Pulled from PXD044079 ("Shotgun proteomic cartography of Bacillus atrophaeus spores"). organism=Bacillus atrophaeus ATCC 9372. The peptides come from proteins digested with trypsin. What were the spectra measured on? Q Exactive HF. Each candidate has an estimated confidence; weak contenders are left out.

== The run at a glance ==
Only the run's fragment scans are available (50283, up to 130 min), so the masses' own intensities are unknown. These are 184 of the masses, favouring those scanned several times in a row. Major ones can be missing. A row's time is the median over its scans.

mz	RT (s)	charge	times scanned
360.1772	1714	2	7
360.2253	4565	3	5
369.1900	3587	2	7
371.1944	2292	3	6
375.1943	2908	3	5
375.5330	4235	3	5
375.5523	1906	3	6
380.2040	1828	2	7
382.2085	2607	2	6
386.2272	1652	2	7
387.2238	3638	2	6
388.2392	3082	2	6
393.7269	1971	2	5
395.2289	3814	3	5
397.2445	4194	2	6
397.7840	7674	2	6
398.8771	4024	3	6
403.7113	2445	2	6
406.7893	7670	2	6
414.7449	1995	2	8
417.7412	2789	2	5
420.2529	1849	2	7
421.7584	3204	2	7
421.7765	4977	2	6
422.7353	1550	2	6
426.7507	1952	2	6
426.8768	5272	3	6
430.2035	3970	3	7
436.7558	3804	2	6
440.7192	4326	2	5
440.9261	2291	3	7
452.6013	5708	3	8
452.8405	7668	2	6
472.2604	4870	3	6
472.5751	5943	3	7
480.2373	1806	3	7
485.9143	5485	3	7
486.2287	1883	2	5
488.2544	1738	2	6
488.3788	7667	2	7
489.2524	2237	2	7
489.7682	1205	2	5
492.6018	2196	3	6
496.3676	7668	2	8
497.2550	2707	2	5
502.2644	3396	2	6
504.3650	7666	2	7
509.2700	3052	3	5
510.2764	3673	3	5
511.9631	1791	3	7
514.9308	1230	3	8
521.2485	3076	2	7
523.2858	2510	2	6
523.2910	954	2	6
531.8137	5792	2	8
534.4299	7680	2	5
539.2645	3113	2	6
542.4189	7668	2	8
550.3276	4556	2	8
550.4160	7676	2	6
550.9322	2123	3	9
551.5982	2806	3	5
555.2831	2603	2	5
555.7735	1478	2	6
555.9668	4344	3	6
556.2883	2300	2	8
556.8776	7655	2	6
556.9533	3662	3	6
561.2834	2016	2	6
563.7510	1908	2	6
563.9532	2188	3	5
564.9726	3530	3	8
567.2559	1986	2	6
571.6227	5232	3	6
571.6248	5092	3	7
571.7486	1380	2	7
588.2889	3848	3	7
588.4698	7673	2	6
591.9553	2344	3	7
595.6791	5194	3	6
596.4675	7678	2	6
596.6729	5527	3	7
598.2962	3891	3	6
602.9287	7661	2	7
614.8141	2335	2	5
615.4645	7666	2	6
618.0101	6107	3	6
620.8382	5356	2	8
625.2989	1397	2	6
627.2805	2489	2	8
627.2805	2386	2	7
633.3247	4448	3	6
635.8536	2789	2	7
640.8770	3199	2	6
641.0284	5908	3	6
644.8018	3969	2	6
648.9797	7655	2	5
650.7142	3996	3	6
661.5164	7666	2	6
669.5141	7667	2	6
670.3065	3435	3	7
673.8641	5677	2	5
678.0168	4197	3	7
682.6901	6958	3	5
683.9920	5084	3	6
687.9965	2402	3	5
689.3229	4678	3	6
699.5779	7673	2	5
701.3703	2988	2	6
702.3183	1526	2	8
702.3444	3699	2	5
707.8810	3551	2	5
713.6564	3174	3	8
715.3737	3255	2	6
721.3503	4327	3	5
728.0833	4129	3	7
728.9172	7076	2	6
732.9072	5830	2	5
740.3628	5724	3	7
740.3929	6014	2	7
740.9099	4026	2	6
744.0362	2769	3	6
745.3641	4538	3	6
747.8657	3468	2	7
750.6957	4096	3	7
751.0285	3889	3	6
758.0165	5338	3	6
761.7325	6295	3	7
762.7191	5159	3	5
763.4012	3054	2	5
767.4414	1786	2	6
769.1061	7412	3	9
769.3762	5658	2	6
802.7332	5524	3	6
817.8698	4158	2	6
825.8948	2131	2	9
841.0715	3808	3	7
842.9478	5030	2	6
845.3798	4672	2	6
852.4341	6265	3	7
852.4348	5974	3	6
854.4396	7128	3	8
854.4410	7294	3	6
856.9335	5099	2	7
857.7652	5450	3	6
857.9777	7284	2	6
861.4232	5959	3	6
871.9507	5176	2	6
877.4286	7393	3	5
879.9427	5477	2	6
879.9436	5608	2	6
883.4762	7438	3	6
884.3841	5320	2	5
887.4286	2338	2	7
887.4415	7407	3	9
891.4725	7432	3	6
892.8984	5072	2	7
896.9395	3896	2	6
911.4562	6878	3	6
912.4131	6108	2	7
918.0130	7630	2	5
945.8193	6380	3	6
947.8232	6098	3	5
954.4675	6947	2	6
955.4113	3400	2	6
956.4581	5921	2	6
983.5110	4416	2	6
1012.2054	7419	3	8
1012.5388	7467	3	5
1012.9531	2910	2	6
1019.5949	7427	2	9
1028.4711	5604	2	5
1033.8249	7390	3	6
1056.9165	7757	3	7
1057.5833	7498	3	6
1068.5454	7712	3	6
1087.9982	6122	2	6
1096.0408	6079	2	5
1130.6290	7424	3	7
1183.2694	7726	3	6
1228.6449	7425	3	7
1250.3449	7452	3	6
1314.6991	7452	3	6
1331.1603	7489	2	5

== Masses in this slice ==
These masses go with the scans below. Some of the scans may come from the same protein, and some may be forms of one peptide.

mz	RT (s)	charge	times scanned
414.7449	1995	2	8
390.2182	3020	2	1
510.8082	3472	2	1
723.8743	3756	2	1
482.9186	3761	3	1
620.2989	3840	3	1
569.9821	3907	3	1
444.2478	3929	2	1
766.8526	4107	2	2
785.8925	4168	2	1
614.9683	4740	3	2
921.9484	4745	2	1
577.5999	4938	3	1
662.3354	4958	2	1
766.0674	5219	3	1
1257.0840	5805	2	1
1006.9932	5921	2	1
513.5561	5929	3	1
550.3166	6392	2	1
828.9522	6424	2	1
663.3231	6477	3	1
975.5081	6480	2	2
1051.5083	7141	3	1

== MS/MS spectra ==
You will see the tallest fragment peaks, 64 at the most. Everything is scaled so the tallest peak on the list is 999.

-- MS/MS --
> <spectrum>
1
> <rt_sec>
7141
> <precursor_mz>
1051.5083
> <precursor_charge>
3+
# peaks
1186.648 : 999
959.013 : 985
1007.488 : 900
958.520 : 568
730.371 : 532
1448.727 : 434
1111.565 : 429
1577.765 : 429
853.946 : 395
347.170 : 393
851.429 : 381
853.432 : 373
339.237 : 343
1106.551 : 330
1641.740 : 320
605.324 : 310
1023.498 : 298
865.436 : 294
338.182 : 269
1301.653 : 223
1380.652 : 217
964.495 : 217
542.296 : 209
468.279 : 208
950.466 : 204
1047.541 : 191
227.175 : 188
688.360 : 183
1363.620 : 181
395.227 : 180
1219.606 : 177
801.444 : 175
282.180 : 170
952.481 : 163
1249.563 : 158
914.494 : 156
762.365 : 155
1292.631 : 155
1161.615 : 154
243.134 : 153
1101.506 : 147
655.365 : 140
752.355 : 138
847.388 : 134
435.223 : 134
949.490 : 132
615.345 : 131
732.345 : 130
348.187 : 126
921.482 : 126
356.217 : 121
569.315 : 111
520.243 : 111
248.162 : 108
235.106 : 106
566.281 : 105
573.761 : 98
Candidates, best first:
1) ATGSTVGVNQADFDVYDGEIFVIM[Oxidation]GLSGSGK via the M+2 peak (very likely)
From: Quaternary amine transport ATP-binding protein (BATR1942_20135, A0ABM5M468)
Peak assignments:
348.19 y4
435.22 y5
605.32 y7
688.36 y8-CH4SO
752.36 y8
801.44 y9-CH4SO
865.44 y9
964.50 y10
1101.51 b12
1111.57 y11
1363.62 b14

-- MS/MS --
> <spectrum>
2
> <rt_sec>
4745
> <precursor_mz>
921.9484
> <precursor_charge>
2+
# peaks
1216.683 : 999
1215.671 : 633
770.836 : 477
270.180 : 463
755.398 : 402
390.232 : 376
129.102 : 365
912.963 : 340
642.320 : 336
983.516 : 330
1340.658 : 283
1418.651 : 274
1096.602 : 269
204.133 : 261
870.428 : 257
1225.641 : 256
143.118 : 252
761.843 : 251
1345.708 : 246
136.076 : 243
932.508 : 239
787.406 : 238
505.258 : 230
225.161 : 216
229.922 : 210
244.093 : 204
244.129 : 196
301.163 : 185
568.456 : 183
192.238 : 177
Candidates, best first:
1) KDMQDELLDLHDSVGK (near certain)
From: Quaternary amine transport ATP-binding protein (BATR1942_20135, A0ABM5M468)
Peak assignments:
129.10 y1-H2O
204.13 y2
244.09 internal QD
244.13 b2
390.23 y4
505.26 y5
642.32 y6
755.40 y7
761.84 b13-H2O 2+
770.84 b13 2+
870.43 y8
983.52 y9
1096.60 y10
1225.64 y11
1340.66 y12

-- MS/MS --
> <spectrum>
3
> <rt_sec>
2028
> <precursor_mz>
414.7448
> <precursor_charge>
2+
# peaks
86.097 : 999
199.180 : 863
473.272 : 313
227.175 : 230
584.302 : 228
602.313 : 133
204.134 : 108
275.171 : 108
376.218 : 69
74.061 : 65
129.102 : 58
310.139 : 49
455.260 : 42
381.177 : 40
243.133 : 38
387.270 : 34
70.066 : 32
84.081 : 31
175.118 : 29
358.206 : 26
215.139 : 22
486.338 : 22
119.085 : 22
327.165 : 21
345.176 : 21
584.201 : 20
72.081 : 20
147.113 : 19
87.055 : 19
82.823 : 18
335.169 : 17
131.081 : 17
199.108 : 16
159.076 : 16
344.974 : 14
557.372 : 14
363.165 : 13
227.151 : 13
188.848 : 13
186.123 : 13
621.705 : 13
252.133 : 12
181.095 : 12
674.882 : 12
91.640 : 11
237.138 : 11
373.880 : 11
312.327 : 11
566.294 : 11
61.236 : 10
Candidates, best first:
1) LIEPTAGK (near certain)
From: Quaternary amine transport ATP-binding protein (BATR1942_20135, A0ABM5M468)
Peak assignments:
70.07 immonium P
74.06 immonium T
84.08 immonium K-NH3
86.10 immonium L/I
129.10 y1-H2O
147.11 y1
181.10 internal PT-H2O
186.12 y2-H2O
199.11 internal PT
199.18 a2
204.13 y2
215.14 internal IE-CO
227.18 b2
237.14 y5 2+
243.13 internal IE
275.17 y3
327.17 internal PTAG
358.21 y7 2+
376.22 y4
455.26 y5-H2O
473.27 y5
584.30 y6-H2O
602.31 y6

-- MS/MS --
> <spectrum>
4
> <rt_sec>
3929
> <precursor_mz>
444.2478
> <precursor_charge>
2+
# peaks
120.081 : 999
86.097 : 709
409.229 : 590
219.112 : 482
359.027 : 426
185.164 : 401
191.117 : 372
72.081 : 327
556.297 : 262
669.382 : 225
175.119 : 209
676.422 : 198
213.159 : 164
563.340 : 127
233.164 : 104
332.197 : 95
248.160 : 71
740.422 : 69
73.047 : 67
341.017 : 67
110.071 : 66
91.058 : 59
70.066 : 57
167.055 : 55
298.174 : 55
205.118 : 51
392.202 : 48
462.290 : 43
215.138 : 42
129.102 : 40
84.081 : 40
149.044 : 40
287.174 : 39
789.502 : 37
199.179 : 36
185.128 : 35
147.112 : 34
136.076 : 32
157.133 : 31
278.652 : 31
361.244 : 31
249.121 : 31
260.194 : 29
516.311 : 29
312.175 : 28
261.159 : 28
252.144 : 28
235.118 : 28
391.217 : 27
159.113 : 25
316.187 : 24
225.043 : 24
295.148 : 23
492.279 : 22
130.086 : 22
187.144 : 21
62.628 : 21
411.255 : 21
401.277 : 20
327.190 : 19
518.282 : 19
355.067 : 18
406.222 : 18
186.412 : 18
Candidates, best first:
1) FALFPHR (near certain)
From: Quaternary amine transport ATP-binding protein (BATR1942_20135, A0ABM5M468)
Peak assignments:
70.07 immonium P
86.10 immonium L/I
110.07 immonium H
120.08 immonium F
157.13 internal AL-CO
175.12 y1
185.13 internal AL
191.12 a2
219.11 b2
233.16 internal LF-CO
235.12 internal PH
261.16 internal LF
278.65 y4 2+
295.15 y2-NH3
312.18 y2
332.20 b3
391.22 y3-H2O
392.20 y3-NH3
409.23 y3
556.30 y4
669.38 y5
740.42 y6
Probable co-eluting peptide: VLITTLTK, charge 2, m/z 444.79; its peaks: y1 147.11, b2 213.16, y2 248.16, y3 361.24, y4 462.29, y5 563.34, y6 676.42, y7 789.50

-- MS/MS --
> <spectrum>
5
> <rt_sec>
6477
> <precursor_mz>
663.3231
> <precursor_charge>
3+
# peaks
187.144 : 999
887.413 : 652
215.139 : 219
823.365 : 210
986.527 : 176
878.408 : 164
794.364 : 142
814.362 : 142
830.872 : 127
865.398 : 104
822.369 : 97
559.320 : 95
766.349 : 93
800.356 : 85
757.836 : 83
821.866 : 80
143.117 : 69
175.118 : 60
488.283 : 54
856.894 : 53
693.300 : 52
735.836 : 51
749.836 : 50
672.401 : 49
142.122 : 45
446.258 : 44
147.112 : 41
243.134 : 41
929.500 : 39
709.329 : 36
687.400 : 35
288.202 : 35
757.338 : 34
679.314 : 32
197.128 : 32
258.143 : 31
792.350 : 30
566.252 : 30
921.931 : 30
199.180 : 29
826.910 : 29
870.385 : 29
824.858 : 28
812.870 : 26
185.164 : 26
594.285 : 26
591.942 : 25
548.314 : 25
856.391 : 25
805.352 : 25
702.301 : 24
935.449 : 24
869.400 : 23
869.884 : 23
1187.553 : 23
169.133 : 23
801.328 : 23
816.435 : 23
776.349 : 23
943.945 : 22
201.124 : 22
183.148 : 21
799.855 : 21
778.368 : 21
Candidates, best first:
1) TILENTEYGLELQGIEK and a calcium ion in place of two protons (+37.947 Da), position not fixed by the fragments (very likely)
From: Quaternary amine transport ATP-binding protein (BATR1942_20135, A0ABM5M468)
Peak assignments:
147.11 y1
187.14 a2
197.13 b2-H2O
215.14 b2
243.13 internal LE
258.14 y2-H2O
446.26 y4
591.94 y15 3+
594.29 y10 2+
687.40 y6
709.33 y12 2+
757.34 y13-H2O 2+
757.84 y13-NH3 2+
766.35 y13 2+
821.87 y14-H2O 2+
822.37 y14-NH3 2+
830.87 y14 2+
878.41 y15-H2O 2+
887.41 y15 2+
935.45 y16-NH3 2+
943.95 y16 2+
1187.55 y10

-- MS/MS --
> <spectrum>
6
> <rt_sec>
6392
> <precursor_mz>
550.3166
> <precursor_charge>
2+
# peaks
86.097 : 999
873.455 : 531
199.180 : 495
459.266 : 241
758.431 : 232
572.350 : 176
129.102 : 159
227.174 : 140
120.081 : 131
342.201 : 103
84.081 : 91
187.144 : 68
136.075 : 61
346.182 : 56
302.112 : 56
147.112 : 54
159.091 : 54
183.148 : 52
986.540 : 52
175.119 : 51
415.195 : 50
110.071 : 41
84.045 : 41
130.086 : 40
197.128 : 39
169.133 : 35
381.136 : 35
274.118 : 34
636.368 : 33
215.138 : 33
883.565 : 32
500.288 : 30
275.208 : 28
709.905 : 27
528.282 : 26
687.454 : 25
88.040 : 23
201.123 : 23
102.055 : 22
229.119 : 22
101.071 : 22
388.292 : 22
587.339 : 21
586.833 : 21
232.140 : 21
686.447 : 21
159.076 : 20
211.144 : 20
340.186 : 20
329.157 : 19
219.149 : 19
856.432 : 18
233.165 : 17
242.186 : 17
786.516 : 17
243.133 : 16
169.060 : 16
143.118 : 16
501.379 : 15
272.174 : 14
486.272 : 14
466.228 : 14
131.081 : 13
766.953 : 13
Candidates, best first:
1) IIDWILNGR (near certain)
From: Nucleotidyltransferase-like domain-containing protein (BATR1942_01950, A0ABM5LU24)
Peak assignments:
86.10 immonium L/I
88.04 immonium D
159.09 immonium W
175.12 y1
199.18 a2
201.12 internal ID-CO
227.17 b2
229.12 internal ID
232.14 y2
274.12 internal DW-CO
302.11 internal DW
329.16 y3-NH3
342.20 b3
346.18 y3
415.20 internal IDW
459.27 y4
500.29 a4
528.28 b4
572.35 y5
758.43 y6
856.43 y7-NH3
873.46 y7
986.54 y8

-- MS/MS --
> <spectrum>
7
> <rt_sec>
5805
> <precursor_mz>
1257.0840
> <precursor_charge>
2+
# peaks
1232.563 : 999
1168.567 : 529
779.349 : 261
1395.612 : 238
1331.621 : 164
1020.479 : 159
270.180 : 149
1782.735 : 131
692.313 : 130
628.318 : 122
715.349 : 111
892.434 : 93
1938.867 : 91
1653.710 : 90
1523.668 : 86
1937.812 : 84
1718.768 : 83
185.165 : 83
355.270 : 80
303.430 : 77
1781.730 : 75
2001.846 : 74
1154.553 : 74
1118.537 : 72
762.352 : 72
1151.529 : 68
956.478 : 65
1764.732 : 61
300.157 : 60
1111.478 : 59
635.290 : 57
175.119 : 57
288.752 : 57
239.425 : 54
Candidates, best first:
1) LVGLEGYEEQYPDQLSGGM[Oxidation]QQR (near certain)
From: Quaternary amine transport ATP-binding protein (BATR1942_20135, A0ABM5M468)
Peak assignments:
175.12 y1
185.17 a2
270.18 b3
628.32 y6-CH4SO
635.29 y5
692.31 y6
715.35 y7-CH4SO
762.35 y13 2+
779.35 y7
892.43 y8
1020.48 y9
1118.54 b10
1168.57 y11-CH4SO
1232.56 y11
1331.62 y12-CH4SO
1395.61 y12
1523.67 y13
1764.73 y15-NH3
2001.85 y17

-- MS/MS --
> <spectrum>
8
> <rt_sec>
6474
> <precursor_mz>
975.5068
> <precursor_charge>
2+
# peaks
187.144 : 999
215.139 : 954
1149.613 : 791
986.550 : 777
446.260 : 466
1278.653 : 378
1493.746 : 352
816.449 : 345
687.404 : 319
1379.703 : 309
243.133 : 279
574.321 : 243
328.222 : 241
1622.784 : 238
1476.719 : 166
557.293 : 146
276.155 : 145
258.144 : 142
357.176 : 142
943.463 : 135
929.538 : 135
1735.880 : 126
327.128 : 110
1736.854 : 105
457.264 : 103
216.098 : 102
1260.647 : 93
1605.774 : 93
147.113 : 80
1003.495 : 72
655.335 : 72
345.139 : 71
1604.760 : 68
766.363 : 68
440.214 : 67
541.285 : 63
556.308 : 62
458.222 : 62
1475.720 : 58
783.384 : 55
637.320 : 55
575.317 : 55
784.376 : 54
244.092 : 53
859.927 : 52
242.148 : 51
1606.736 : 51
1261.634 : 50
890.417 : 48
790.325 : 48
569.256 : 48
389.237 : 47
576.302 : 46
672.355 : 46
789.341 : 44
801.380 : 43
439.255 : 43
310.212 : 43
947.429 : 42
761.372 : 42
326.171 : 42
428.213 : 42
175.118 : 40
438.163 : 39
Relative to scan 5, this peptide measures about 37.95 Da lighter. Shared peaks include that scan's b2, y1, y4 and y6. Shifted by that mass, divided by the ion's charge: scan 5's y10 to 1149.61, y10 2+ to 575.32.
Candidates, best first:
1) TILENTEYGLELQGIEK (near certain)
From: Quaternary amine transport ATP-binding protein (BATR1942_20135, A0ABM5M468)
Peak assignments:
147.11 y1
187.14 a2
215.14 b2
216.10 internal NT
242.15 internal LQ
243.13 internal LE
244.09 internal EN
258.14 y2-H2O
276.16 y2
310.21 b3-H2O
327.13 internal ENT-H2O
328.22 b3
345.14 internal ENT
357.18 internal LEN
389.24 y3
428.21 internal ELQG
439.26 b4-H2O
446.26 y4
457.26 b4
458.22 internal LENT
556.31 y5-H2O
557.29 y5-NH3
574.32 y5
575.32 y10 2+
655.34 b6-NH3
672.36 b6
687.40 y6
783.38 b7-H2O
784.38 b7-NH3
816.45 y7
859.93 y15-NH3 2+
929.54 y8
947.43 b8-NH3
986.55 y9
1149.61 y10
1260.65 y11-H2O
1261.63 y11-NH3
1278.65 y11
1379.70 y12
1475.72 y13-H2O
1476.72 y13-NH3
1493.75 y13
1605.77 y14-NH3
1622.78 y14
1735.88 y15

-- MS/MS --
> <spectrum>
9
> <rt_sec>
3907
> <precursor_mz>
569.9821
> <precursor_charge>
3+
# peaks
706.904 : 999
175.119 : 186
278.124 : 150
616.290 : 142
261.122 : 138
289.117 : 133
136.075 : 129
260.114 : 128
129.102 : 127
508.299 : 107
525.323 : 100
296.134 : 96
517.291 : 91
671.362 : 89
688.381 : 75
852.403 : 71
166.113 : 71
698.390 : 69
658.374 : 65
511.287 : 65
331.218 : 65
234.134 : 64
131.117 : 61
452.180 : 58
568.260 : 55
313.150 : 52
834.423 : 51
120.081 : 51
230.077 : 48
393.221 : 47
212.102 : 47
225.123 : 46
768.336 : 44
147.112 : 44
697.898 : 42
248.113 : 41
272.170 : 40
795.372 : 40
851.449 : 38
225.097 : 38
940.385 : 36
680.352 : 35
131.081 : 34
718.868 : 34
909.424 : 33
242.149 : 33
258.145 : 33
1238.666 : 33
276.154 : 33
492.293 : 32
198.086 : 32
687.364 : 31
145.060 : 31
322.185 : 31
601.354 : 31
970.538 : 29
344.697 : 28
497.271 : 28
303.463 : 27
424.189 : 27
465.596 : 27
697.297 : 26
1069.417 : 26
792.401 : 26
Candidates, best first:
1) ASHPNTLAVIMIERR (very likely)
From: Nucleotidyltransferase-like domain-containing protein (BATR1942_01950, A0ABM5LU24)
Peak assignments:
131.08 a2
166.11 y2 2+
175.12 y1
212.10 internal PN
225.10 internal SH
278.12 b3-H2O
296.13 b3
313.15 internal PNT
331.22 y2
497.27 internal PNTLA
517.29 y13 3+
601.35 y10 2+
658.37 y11 2+
680.35 b13-H2O 2+
687.36 y5-NH3
697.90 y12-H2O 2+
698.39 y12-NH3 2+
706.90 y12 2+
792.40 b8
970.54 y8-NH3
Probable co-eluting peptide: GSALKALEGDAEYEEK, charge 3, m/z 570.61; its peaks: b2 145.06, y1 147.11, y2 276.15, y4 568.26, y5 697.30, y6 768.34, y8 940.39

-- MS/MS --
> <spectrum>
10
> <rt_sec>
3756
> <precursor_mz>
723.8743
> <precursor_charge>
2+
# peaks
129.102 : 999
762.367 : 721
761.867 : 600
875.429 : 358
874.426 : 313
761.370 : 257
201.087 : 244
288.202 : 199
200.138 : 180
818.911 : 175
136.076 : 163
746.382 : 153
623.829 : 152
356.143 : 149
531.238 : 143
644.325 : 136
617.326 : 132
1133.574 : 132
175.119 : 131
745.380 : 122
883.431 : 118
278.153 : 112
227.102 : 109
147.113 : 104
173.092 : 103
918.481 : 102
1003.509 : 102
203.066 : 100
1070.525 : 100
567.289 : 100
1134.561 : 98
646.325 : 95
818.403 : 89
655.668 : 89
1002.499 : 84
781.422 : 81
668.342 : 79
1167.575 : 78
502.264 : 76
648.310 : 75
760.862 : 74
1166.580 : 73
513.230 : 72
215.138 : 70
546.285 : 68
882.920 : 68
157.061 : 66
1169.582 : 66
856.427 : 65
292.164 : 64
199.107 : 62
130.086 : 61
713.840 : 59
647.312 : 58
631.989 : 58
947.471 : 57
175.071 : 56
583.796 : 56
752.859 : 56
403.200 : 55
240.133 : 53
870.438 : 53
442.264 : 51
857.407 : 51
Candidates, best first:
1) AEIGSAHLYQVMK (near certain)
From: Nucleotidyltransferase-like domain-containing protein (BATR1942_01950, A0ABM5LU24)
Peak assignments:
129.10 y1-H2O
130.09 y1-NH3
136.08 immonium Y
147.11 y1
173.09 a2
201.09 b2
278.15 y2
567.29 y10 2+
623.83 y11 2+
648.31 b7-H2O
668.34 y5
781.42 y6
918.48 y7
1070.53 b10
1133.57 y10
1169.58 b11

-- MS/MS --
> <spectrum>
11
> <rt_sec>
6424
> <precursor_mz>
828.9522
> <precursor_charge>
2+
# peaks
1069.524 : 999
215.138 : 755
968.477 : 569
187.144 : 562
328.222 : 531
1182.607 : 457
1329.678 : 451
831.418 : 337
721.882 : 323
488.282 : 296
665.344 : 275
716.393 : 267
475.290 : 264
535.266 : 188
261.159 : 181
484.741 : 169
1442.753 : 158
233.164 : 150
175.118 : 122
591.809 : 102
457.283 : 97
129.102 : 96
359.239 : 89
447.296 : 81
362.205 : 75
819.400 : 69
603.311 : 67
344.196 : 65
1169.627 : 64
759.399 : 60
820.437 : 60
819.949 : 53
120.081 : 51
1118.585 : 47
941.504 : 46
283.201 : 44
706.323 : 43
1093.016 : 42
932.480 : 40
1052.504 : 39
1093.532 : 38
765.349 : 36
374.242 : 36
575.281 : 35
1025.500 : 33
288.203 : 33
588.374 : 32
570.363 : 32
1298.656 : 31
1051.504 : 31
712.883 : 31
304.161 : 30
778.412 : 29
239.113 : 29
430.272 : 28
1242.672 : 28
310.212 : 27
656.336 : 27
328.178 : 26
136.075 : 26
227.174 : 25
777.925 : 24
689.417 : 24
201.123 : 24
Candidates, best first:
1) TIIFITHDLDEALR (near certain)
From: Quaternary amine transport ATP-binding protein (BATR1942_20135, A0ABM5M468)
Peak assignments:
120.08 immonium F
175.12 y1
187.14 a2
215.14 b2
227.17 internal II
233.16 internal IF-CO
239.11 internal TH
261.16 internal IF
288.20 y2
310.21 b3-H2O
328.22 b3
344.20 internal FIT-H2O
359.24 y3
362.21 internal FIT
374.24 internal IIF
447.30 a4
457.28 b4-H2O
475.29 b4
484.74 y8 2+
488.28 y4
535.27 y9 2+
570.36 b5-H2O
588.37 b5
591.81 y10 2+
603.31 y5
656.34 y11-H2O 2+
665.34 y11 2+
689.42 b6
712.88 y12-H2O 2+
716.39 y6
721.88 y12 2+
819.95 p-H2O 2+
820.44 p-NH3 2+
831.42 y7
941.50 b8
968.48 y8
1051.50 y9-H2O
1052.50 y9-NH3
1069.52 y9
1169.63 b10
1182.61 y10
1298.66 b11
1329.68 y11
1442.75 y12

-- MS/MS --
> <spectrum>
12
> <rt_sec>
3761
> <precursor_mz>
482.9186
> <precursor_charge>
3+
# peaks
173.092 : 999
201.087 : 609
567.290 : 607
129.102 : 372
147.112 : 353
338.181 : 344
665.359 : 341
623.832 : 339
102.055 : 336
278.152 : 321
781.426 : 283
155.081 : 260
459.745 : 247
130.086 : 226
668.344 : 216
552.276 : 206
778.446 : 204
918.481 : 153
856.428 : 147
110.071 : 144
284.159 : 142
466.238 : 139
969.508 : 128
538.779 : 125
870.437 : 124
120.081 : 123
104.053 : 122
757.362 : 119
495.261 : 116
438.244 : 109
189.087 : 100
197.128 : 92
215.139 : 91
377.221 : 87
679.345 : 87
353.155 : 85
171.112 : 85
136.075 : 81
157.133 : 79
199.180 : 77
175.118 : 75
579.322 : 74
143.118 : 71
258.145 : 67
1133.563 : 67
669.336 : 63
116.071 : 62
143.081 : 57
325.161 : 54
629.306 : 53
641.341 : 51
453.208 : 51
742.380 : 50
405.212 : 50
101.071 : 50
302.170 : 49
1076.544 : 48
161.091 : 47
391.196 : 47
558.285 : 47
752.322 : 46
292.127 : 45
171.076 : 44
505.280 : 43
Same neutral mass as scan 10, in a different charge state and at about the same time. Shared peaks include that scan's y1, y2, y5, y6, y7, y10, y10 2+ and y11 2+.
Candidates, best first:
1) AEIGSAHLYQVMK (near certain)
From: Nucleotidyltransferase-like domain-containing protein (BATR1942_01950, A0ABM5LU24)
Peak assignments:
101.07 immonium Q
102.06 immonium E
104.05 immonium M
110.07 immonium H
129.10 y1-H2O
130.09 y1-NH3
136.08 immonium Y
143.12 internal IG-CO
147.11 y1
171.11 internal IG
173.09 a2
201.09 b2
258.15 internal IGS
278.15 y2
292.13 internal YQ
353.16 internal GSAH
377.22 y3
391.20 internal YQV
405.21 internal LYQ
459.75 y7 2+
495.26 y8 2+
505.28 y4
538.78 y9 2+
558.29 y10-H2O 2+
567.29 y10 2+
623.83 y11 2+
668.34 y5
679.35 y12-H2O 2+
781.43 y6
918.48 y7
1076.54 y9
1133.56 y10
Probable co-eluting peptide: STIIVDYR, charge 2, m/z 483.77; its peaks: y1 175.12, b2 189.09, b3 302.17, y2 338.18, y3 453.21, y4 552.28, y5 665.36, y6 778.45

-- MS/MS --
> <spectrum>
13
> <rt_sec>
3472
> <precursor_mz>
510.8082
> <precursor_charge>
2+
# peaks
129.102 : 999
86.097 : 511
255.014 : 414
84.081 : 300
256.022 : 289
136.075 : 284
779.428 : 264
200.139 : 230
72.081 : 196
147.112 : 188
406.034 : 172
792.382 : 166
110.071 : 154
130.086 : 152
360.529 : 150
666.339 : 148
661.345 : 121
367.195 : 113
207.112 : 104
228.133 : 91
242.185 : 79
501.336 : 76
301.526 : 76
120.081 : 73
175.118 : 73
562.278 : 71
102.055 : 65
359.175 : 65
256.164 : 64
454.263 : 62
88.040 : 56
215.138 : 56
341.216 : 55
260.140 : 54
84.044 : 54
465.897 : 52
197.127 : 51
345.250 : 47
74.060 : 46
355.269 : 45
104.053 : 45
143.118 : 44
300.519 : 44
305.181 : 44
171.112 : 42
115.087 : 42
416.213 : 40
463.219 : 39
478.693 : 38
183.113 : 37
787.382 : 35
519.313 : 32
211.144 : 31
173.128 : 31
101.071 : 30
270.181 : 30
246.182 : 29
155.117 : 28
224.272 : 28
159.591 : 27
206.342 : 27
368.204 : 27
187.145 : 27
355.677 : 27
Candidates, best first:
1) LKIGLEYGK (very likely)
From: Nucleotidyltransferase-like domain-containing protein (BATR1942_01950, A0ABM5LU24)
Peak assignments:
84.04 immonium E-H2O
84.08 immonium K-NH3
86.10 immonium L/I
102.06 immonium E
129.10 y1-H2O
130.09 y1-NH3
136.08 immonium Y
147.11 y1
242.19 b2
355.27 b3
367.20 y3
454.26 y8 2+
463.22 internal GLEY
666.34 y6
779.43 y7
Probable co-eluting peptide: NLMVQMQR, charge 2, m/z 510.26; its peaks: y1 175.12, b2 228.13, b3 359.18, y4 562.28, y5 661.35, y6 792.38

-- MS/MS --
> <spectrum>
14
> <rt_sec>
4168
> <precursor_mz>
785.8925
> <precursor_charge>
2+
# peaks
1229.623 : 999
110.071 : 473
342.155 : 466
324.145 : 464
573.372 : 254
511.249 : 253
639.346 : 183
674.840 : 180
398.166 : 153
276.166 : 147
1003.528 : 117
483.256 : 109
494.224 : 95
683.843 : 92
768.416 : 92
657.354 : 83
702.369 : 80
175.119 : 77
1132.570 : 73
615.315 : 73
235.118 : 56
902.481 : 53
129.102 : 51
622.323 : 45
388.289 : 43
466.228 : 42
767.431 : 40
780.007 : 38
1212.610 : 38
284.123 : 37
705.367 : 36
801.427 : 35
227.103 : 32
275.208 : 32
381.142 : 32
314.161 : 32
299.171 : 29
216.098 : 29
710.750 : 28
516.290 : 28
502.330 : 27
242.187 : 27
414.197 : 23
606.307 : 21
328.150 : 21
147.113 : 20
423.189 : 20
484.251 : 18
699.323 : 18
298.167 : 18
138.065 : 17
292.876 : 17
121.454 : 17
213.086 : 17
Candidates, best first:
1) GFHPETTVWNQVR (near certain)
From: Nucleotidyltransferase-like domain-containing protein (BATR1942_01950, A0ABM5LU24)
Peak assignments:
110.07 immonium H
175.12 y1
227.10 internal PE
235.12 internal HP
314.16 a3
324.15 b3-H2O
328.15 internal PET
342.16 b3
516.29 y4
606.31 y10-H2O 2+
615.32 y10 2+
674.84 y11-H2O 2+
683.84 y11 2+
702.37 y5
801.43 y6
902.48 y7
1003.53 y8
1132.57 y9
1229.62 y10

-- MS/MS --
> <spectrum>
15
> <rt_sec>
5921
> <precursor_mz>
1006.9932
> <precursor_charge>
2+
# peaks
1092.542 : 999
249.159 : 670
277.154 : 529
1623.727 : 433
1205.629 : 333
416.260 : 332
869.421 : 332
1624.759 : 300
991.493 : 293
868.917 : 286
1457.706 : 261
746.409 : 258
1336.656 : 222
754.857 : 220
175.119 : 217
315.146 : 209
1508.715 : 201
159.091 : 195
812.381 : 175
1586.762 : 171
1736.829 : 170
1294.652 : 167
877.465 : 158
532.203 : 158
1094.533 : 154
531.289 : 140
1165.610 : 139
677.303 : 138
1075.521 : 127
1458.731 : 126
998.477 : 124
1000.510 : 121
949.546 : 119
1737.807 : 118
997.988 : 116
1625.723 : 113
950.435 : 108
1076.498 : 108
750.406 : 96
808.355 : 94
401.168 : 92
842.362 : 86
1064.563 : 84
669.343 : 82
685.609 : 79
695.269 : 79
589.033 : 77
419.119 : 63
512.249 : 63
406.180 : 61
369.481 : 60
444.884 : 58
Candidates, best first:
1) IYIDGDMITNMSKDQLR (near certain)
From: Quaternary amine transport ATP-binding protein (BATR1942_20135, A0ABM5M468)
Peak assignments:
175.12 y1
249.16 a2
277.15 b2
401.17 internal IDGD
416.26 y3
419.12 internal DGDM
531.29 y4
677.30 b6
746.41 y6
754.86 y13 2+
808.36 b7
812.38 y14 2+
868.92 y15 2+
869.42 y15 2+ isotope
877.47 y7
950.44 y16 2+
991.49 y8
997.99 p-H2O 2+
998.48 p-NH3 2+
1075.52 y9-NH3
1092.54 y9
1205.63 y10
1336.66 y11
1508.72 y13
1623.73 y14
1736.83 y15
Probable co-eluting peptide: GAWLEYETDAKDVVYVR, charge 2, m/z 1007.50; its peaks: b3 315.15, y8 949.55, y9 1064.56, y10 1165.61, y11 1294.65, y13 1586.76

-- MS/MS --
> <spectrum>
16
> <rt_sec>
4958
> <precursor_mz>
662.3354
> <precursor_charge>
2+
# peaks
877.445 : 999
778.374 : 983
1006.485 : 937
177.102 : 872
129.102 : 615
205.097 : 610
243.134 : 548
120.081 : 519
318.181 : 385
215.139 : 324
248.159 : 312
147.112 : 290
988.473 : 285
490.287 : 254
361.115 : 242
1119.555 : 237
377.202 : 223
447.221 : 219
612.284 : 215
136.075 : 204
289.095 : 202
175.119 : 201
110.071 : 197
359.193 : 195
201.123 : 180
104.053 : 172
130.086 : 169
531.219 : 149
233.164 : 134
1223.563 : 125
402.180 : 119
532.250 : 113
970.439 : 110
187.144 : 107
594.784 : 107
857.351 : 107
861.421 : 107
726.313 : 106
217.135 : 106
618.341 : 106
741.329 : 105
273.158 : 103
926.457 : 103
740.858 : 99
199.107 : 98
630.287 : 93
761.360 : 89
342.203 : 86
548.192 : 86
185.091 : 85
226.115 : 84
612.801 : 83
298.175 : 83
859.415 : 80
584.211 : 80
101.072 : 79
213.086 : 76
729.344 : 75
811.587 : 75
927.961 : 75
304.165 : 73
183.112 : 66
Candidates, best first:
1) GFIEVC[Carbamidomethyl]QIETK (near certain)
From: Nucleotidyltransferase-like domain-containing protein (BATR1942_01950, A0ABM5LU24)
Peak assignments:
101.07 immonium Q
120.08 immonium F
129.10 y1-H2O
130.09 y1-NH3
147.11 y1
177.10 a2
205.10 b2
215.14 internal IE-CO
243.13 internal IE
248.16 y2
289.10 internal C[Carbamidomethyl]Q
318.18 b3
342.20 internal IEV
359.19 y3-H2O
377.20 y3
402.18 internal C[Carbamidomethyl]QI
447.22 b4
490.29 y4
531.22 internal C[Carbamidomethyl]QIE
618.34 y5
778.37 y6
877.45 y7
988.47 y8-H2O
1006.49 y8
1119.56 y9

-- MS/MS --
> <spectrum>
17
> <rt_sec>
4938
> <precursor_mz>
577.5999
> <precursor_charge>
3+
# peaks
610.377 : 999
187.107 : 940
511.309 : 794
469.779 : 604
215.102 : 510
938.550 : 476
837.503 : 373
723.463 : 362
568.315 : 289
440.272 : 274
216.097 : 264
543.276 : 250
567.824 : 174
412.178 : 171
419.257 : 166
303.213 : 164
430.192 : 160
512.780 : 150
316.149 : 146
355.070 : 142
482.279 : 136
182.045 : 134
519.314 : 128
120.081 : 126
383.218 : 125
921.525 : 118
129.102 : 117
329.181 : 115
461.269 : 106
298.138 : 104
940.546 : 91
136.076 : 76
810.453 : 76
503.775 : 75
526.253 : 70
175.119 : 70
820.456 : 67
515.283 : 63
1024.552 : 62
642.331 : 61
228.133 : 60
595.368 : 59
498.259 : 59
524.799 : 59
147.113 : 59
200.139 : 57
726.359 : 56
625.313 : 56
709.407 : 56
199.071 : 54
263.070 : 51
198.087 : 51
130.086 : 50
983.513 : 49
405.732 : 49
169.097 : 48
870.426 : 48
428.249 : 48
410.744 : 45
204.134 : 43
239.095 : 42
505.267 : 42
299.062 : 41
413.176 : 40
Relative to scan 2, the neutral mass is about 112.10 Da lighter. The peaks in common include that scan's y2, y5, y6, y8 and y9.
Candidates, best first:
1) DM[Oxidation]QDELLDLHDSVGK (very likely)
From: Quaternary amine transport ATP-binding protein (BATR1942_20135, A0ABM5M468)
Peak assignments:
129.10 y1-H2O
130.09 y1-NH3
147.11 y1
187.11 y2-NH3
199.07 b2-CH4SO
204.13 y2
263.07 b2
505.27 y5
642.33 y6
726.36 y13-NH3 2+
870.43 y8
983.51 y9

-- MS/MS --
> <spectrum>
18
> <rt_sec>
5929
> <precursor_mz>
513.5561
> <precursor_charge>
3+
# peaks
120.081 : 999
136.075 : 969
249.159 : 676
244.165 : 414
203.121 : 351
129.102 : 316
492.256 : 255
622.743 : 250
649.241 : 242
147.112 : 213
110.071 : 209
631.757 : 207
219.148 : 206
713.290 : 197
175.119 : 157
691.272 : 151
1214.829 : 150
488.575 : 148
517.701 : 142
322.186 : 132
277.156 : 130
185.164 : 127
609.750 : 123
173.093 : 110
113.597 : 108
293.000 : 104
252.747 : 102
Candidates, best first:
1) IYIDGDMITNMSK, carrying a calcium ion in place of two protons (+37.947 Da) at an undetermined site (toss-up)
From: Quaternary amine transport ATP-binding protein (BATR1942_20135, A0ABM5M468), if the peptide is right
Peak assignments:
129.10 y1-H2O
136.08 immonium Y
147.11 y1
249.16 a2
277.16 b2
517.70 y9 2+
631.76 y11 2+
713.29 y12 2+

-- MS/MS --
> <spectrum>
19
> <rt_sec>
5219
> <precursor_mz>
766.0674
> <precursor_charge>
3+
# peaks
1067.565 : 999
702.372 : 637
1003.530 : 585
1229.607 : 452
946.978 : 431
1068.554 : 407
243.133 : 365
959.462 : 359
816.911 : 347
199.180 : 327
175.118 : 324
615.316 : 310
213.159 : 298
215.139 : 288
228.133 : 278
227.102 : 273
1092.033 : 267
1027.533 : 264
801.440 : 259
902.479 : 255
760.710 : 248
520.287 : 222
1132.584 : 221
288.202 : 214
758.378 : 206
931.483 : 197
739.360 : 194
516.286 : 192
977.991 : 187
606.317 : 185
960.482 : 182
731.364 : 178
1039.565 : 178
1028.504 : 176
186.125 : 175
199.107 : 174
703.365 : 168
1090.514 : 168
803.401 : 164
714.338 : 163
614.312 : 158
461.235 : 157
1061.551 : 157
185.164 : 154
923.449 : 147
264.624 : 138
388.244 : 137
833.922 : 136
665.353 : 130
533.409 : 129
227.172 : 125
Relative to scan 14, this peptide measures about 725.41 Da heavier. Shared peaks include that scan's y4, y5, y6, y7, y8, y9, y10 and y10 2+. Moved by the same mass: scan 14's b3 to 1067.57 (b9 here).
Candidates, best first:
1) IEVIDRGFHPETTVWNQVR (near certain)
From: Nucleotidyltransferase-like domain-containing protein (BATR1942_01950, A0ABM5LU24)
Peak assignments:
175.12 y1
185.16 internal VI-CO
199.11 internal PE-CO
213.16 internal VI
215.14 a2
227.10 internal PE
228.13 internal QV
243.13 b2
516.29 y4
606.32 y10-H2O 2+
615.32 y10 2+
702.37 y5
801.44 y6
902.48 y7
977.99 y16 2+
1003.53 y8
1027.53 y17 2+
1039.57 a9
1061.55 b18 2+
1067.57 b9
1092.03 y18 2+
1132.58 y9
1229.61 y10

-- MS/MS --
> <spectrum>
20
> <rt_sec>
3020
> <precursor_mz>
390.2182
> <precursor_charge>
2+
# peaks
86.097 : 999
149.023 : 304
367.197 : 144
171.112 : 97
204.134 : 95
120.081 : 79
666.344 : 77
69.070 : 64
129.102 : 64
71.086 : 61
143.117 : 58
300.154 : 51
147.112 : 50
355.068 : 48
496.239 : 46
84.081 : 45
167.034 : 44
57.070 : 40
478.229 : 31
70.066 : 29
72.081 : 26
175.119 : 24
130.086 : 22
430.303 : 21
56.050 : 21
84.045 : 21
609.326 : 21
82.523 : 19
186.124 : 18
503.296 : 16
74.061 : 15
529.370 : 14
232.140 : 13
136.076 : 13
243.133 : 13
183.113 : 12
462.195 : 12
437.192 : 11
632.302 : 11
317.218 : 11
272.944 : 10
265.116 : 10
Compared with scan 13, the neutral mass is about 241.18 Da lighter. Shared peaks include scan 13's y1, y3 and y6.
Candidates, best first:
1) IGLEYGK (near certain)
From: Nucleotidyltransferase-like domain-containing protein (BATR1942_01950, A0ABM5LU24)
Peak assignments:
84.05 immonium E-H2O
84.08 immonium K-NH3
86.10 immonium L/I
129.10 y1-H2O
130.09 y1-NH3
136.08 immonium Y
143.12 a2
147.11 y1
171.11 b2
186.12 y2-H2O
204.13 y2
243.13 internal LE
300.15 internal GLE
367.20 y3
478.23 y4-H2O
496.24 y4
609.33 y5
666.34 y6

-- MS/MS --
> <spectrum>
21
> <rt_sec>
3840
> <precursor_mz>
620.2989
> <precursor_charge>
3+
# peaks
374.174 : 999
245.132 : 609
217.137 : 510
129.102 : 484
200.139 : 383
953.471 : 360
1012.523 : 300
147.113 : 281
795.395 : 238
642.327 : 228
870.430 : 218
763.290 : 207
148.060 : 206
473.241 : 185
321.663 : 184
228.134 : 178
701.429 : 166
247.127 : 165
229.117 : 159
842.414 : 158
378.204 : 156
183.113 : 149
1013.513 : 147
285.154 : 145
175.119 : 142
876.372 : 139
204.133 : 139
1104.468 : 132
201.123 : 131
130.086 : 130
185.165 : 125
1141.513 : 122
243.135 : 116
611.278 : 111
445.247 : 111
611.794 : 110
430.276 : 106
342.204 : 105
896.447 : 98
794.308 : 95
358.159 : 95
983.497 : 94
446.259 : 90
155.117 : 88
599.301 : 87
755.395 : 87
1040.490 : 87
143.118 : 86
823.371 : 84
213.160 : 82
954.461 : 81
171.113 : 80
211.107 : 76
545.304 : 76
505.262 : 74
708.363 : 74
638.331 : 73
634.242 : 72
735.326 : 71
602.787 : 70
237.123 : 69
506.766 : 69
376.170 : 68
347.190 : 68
Relative to scan 2, the neutral mass is about 15.99 Da heavier. The peaks in common include scan 2's y2, y5, y6, y7, y8 and y9.
Candidates, best first:
1) KDM[Oxidation]QDELLDLHDSVGK (near certain)
From: Quaternary amine transport ATP-binding protein (BATR1942_20135, A0ABM5M468)
Peak assignments:
129.10 y1-H2O
130.09 y1-NH3
147.11 y1
204.13 y2
321.66 y6 2+
342.20 internal LLD
358.16 internal DEL
378.20 y7 2+
505.26 y5
634.24 b5
642.33 y6
735.33 b12 2+
755.40 y7
763.29 b6
870.43 y8
876.37 b7
983.50 y9
1040.49 b9-CH4SO
1104.47 b9
Probable co-eluting peptide: VGMGTSYDVGVR, charge 2, m/z 620.80; its peaks: y1 175.12, y4 430.28, y5 545.30, y6 708.36, y7 795.40, y8 896.45, y9 953.47

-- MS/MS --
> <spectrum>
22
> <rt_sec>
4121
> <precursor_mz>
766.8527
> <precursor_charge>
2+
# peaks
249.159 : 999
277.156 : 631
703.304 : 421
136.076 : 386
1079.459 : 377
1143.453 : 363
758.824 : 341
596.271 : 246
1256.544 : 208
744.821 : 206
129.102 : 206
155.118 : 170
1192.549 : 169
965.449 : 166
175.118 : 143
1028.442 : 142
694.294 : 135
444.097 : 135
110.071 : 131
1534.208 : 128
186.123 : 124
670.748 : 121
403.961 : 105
Against scan 15, this peptide measures about 480.28 Da lighter. The peaks in common include that scan's b2. Moved by the same mass: that scan's y13 to 1028.44 (y9 here), y14 to 1143.45 (y10 here), y15 to 1256.54 (y11 here).
Candidates, best first:
1) IYIDGDM[Oxidation]ITNM[Oxidation]SK (very likely)
From: Quaternary amine transport ATP-binding protein (BATR1942_20135, A0ABM5M468)
Peak assignments:
129.10 y1-H2O
136.08 immonium Y
249.16 a2
277.16 b2
596.27 y5
1028.44 y9
1143.45 y10
1192.55 y11-CH4SO
1256.54 y11

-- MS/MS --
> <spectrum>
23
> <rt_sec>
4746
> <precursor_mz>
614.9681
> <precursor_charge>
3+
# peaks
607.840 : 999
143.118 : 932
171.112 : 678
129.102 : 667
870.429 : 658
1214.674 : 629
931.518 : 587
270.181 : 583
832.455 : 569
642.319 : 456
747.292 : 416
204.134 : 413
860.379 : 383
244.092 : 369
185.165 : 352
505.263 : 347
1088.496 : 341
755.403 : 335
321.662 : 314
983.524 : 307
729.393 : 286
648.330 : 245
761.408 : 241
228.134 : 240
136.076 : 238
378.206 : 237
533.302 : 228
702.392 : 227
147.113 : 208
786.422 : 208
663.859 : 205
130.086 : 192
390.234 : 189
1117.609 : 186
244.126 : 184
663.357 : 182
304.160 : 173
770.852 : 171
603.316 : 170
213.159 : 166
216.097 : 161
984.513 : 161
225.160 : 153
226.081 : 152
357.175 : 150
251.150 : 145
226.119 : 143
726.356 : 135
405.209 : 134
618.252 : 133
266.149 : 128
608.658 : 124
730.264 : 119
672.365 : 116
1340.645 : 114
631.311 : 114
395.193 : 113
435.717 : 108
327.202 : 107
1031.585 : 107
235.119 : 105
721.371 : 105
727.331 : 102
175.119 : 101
Same neutral mass as scan 2, at another charge and at about the same time. Shared peaks include scan 2's y2, y4, y5, y6, y7, y8, y9 and y12.
Candidates, best first:
1) KDMQDELLDLHDSVGK (near certain)
From: Quaternary amine transport ATP-binding protein (BATR1942_20135, A0ABM5M468)
Peak assignments:
129.10 y1-H2O
130.09 y1-NH3
147.11 y1
204.13 y2
226.12 b2-H2O
244.13 b2
321.66 y6 2+
378.21 y7 2+
390.23 y4
435.72 y8 2+
505.26 y5
618.25 b5
642.32 y6
726.36 y13-NH3 2+
727.33 b12 2+
730.26 b6-NH3
747.29 b6
755.40 y7
770.85 b13 2+
860.38 b7
870.43 y8
983.52 y9
1088.50 b9
1340.65 y12
Probable co-eluting peptide: GIVLNEPSVVALDKNSGK, charge 3, m/z 614.01; its peaks: b2 171.11, b3 270.18, y4 405.21, y5 533.30, y6 648.33, y7 761.41, y8 832.46, y9 931.52, y12 1214.67

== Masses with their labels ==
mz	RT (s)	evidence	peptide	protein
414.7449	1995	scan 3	LIEPTAGK	Quaternary amine transport ATP-binding protein (A0ABM5M468)
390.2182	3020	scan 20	IGLEYGK	Nucleotidyltransferase-like domain-containing protein (A0ABM5LU24)
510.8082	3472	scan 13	LKIGLEYGK	Nucleotidyltransferase-like domain-containing protein (A0ABM5LU24)
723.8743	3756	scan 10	AEIGSAHLYQVMK	Nucleotidyltransferase-like domain-containing protein (A0ABM5LU24)
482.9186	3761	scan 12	AEIGSAHLYQVMK	Nucleotidyltransferase-like domain-containing protein (A0ABM5LU24)
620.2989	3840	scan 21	KDM[Oxidation]QDELLDLHDSVGK	Quaternary amine transport ATP-binding protein (A0ABM5M468)
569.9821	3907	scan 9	ASHPNTLAVIMIERR	Nucleotidyltransferase-like domain-containing protein (A0ABM5LU24)
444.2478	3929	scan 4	FALFPHR	Quaternary amine transport ATP-binding protein (A0ABM5M468)
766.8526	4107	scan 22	IYIDGDM[Oxidation]ITNM[Oxidation]SK	Quaternary amine transport ATP-binding protein (A0ABM5M468)
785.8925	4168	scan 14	GFHPETTVWNQVR	Nucleotidyltransferase-like domain-containing protein (A0ABM5LU24)
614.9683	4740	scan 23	KDMQDELLDLHDSVGK	Quaternary amine transport ATP-binding protein (A0ABM5M468)
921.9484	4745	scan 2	KDMQDELLDLHDSVGK	Quaternary amine transport ATP-binding protein (A0ABM5M468)
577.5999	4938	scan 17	DM[Oxidation]QDELLDLHDSVGK	Quaternary amine transport ATP-binding protein (A0ABM5M468)
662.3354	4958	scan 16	GFIEVC[Carbamidomethyl]QIETK	Nucleotidyltransferase-like domain-containing protein (A0ABM5LU24)
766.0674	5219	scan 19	IEVIDRGFHPETTVWNQVR	Nucleotidyltransferase-like domain-containing protein (A0ABM5LU24)
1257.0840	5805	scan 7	LVGLEGYEEQYPDQLSGGM[Oxidation]QQR	Quaternary amine transport ATP-binding protein (A0ABM5M468)
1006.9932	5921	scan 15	IYIDGDMITNMSKDQLR	Quaternary amine transport ATP-binding protein (A0ABM5M468)
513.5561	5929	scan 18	IYIDGDMITNMSK with a calcium ion in place of two protons (+37.947 Da); the site is not settled (only a guess)	Quaternary amine transport ATP-binding protein (A0ABM5M468), if the peptide is right
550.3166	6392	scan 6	IIDWILNGR	Nucleotidyltransferase-like domain-containing protein (A0ABM5LU24)
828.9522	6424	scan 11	TIIFITHDLDEALR	Quaternary amine transport ATP-binding protein (A0ABM5M468)
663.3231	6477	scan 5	TILENTEYGLELQGIEK with a calcium ion in place of two protons (+37.947 Da); the site is not settled	Quaternary amine transport ATP-binding protein (A0ABM5M468)
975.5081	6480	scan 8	TILENTEYGLELQGIEK	Quaternary amine transport ATP-binding protein (A0ABM5M468)
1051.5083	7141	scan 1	ATGSTVGVNQADFDVYDGEIFVIM[Oxidation]GLSGSGK via the M+2 peak	Quaternary amine transport ATP-binding protein (A0ABM5M468)

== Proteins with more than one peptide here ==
- Scans 1, 2, 3, 4, 5, 7, 8, 11, 15, 17, 21, 22 and 23: 10 peptides of Quaternary amine transport ATP-binding protein (BATR1942_20135, A0ABM5M468). These scans cover residues 42-72, 82-106, 120-143, 156-177 and 206-235 of its 418 residues. Scan 18 may belong here too.
- Scans 6, 9, 10, 12, 13, 14, 16, 19 and 20: 8 peptides of Nucleotidyltransferase-like domain-containing protein (BATR1942_01950, A0ABM5LU24). These scans cover residues 13-27, 86-94, 120-128, 162-180, 219-231 and 265-275 of its 294 residues.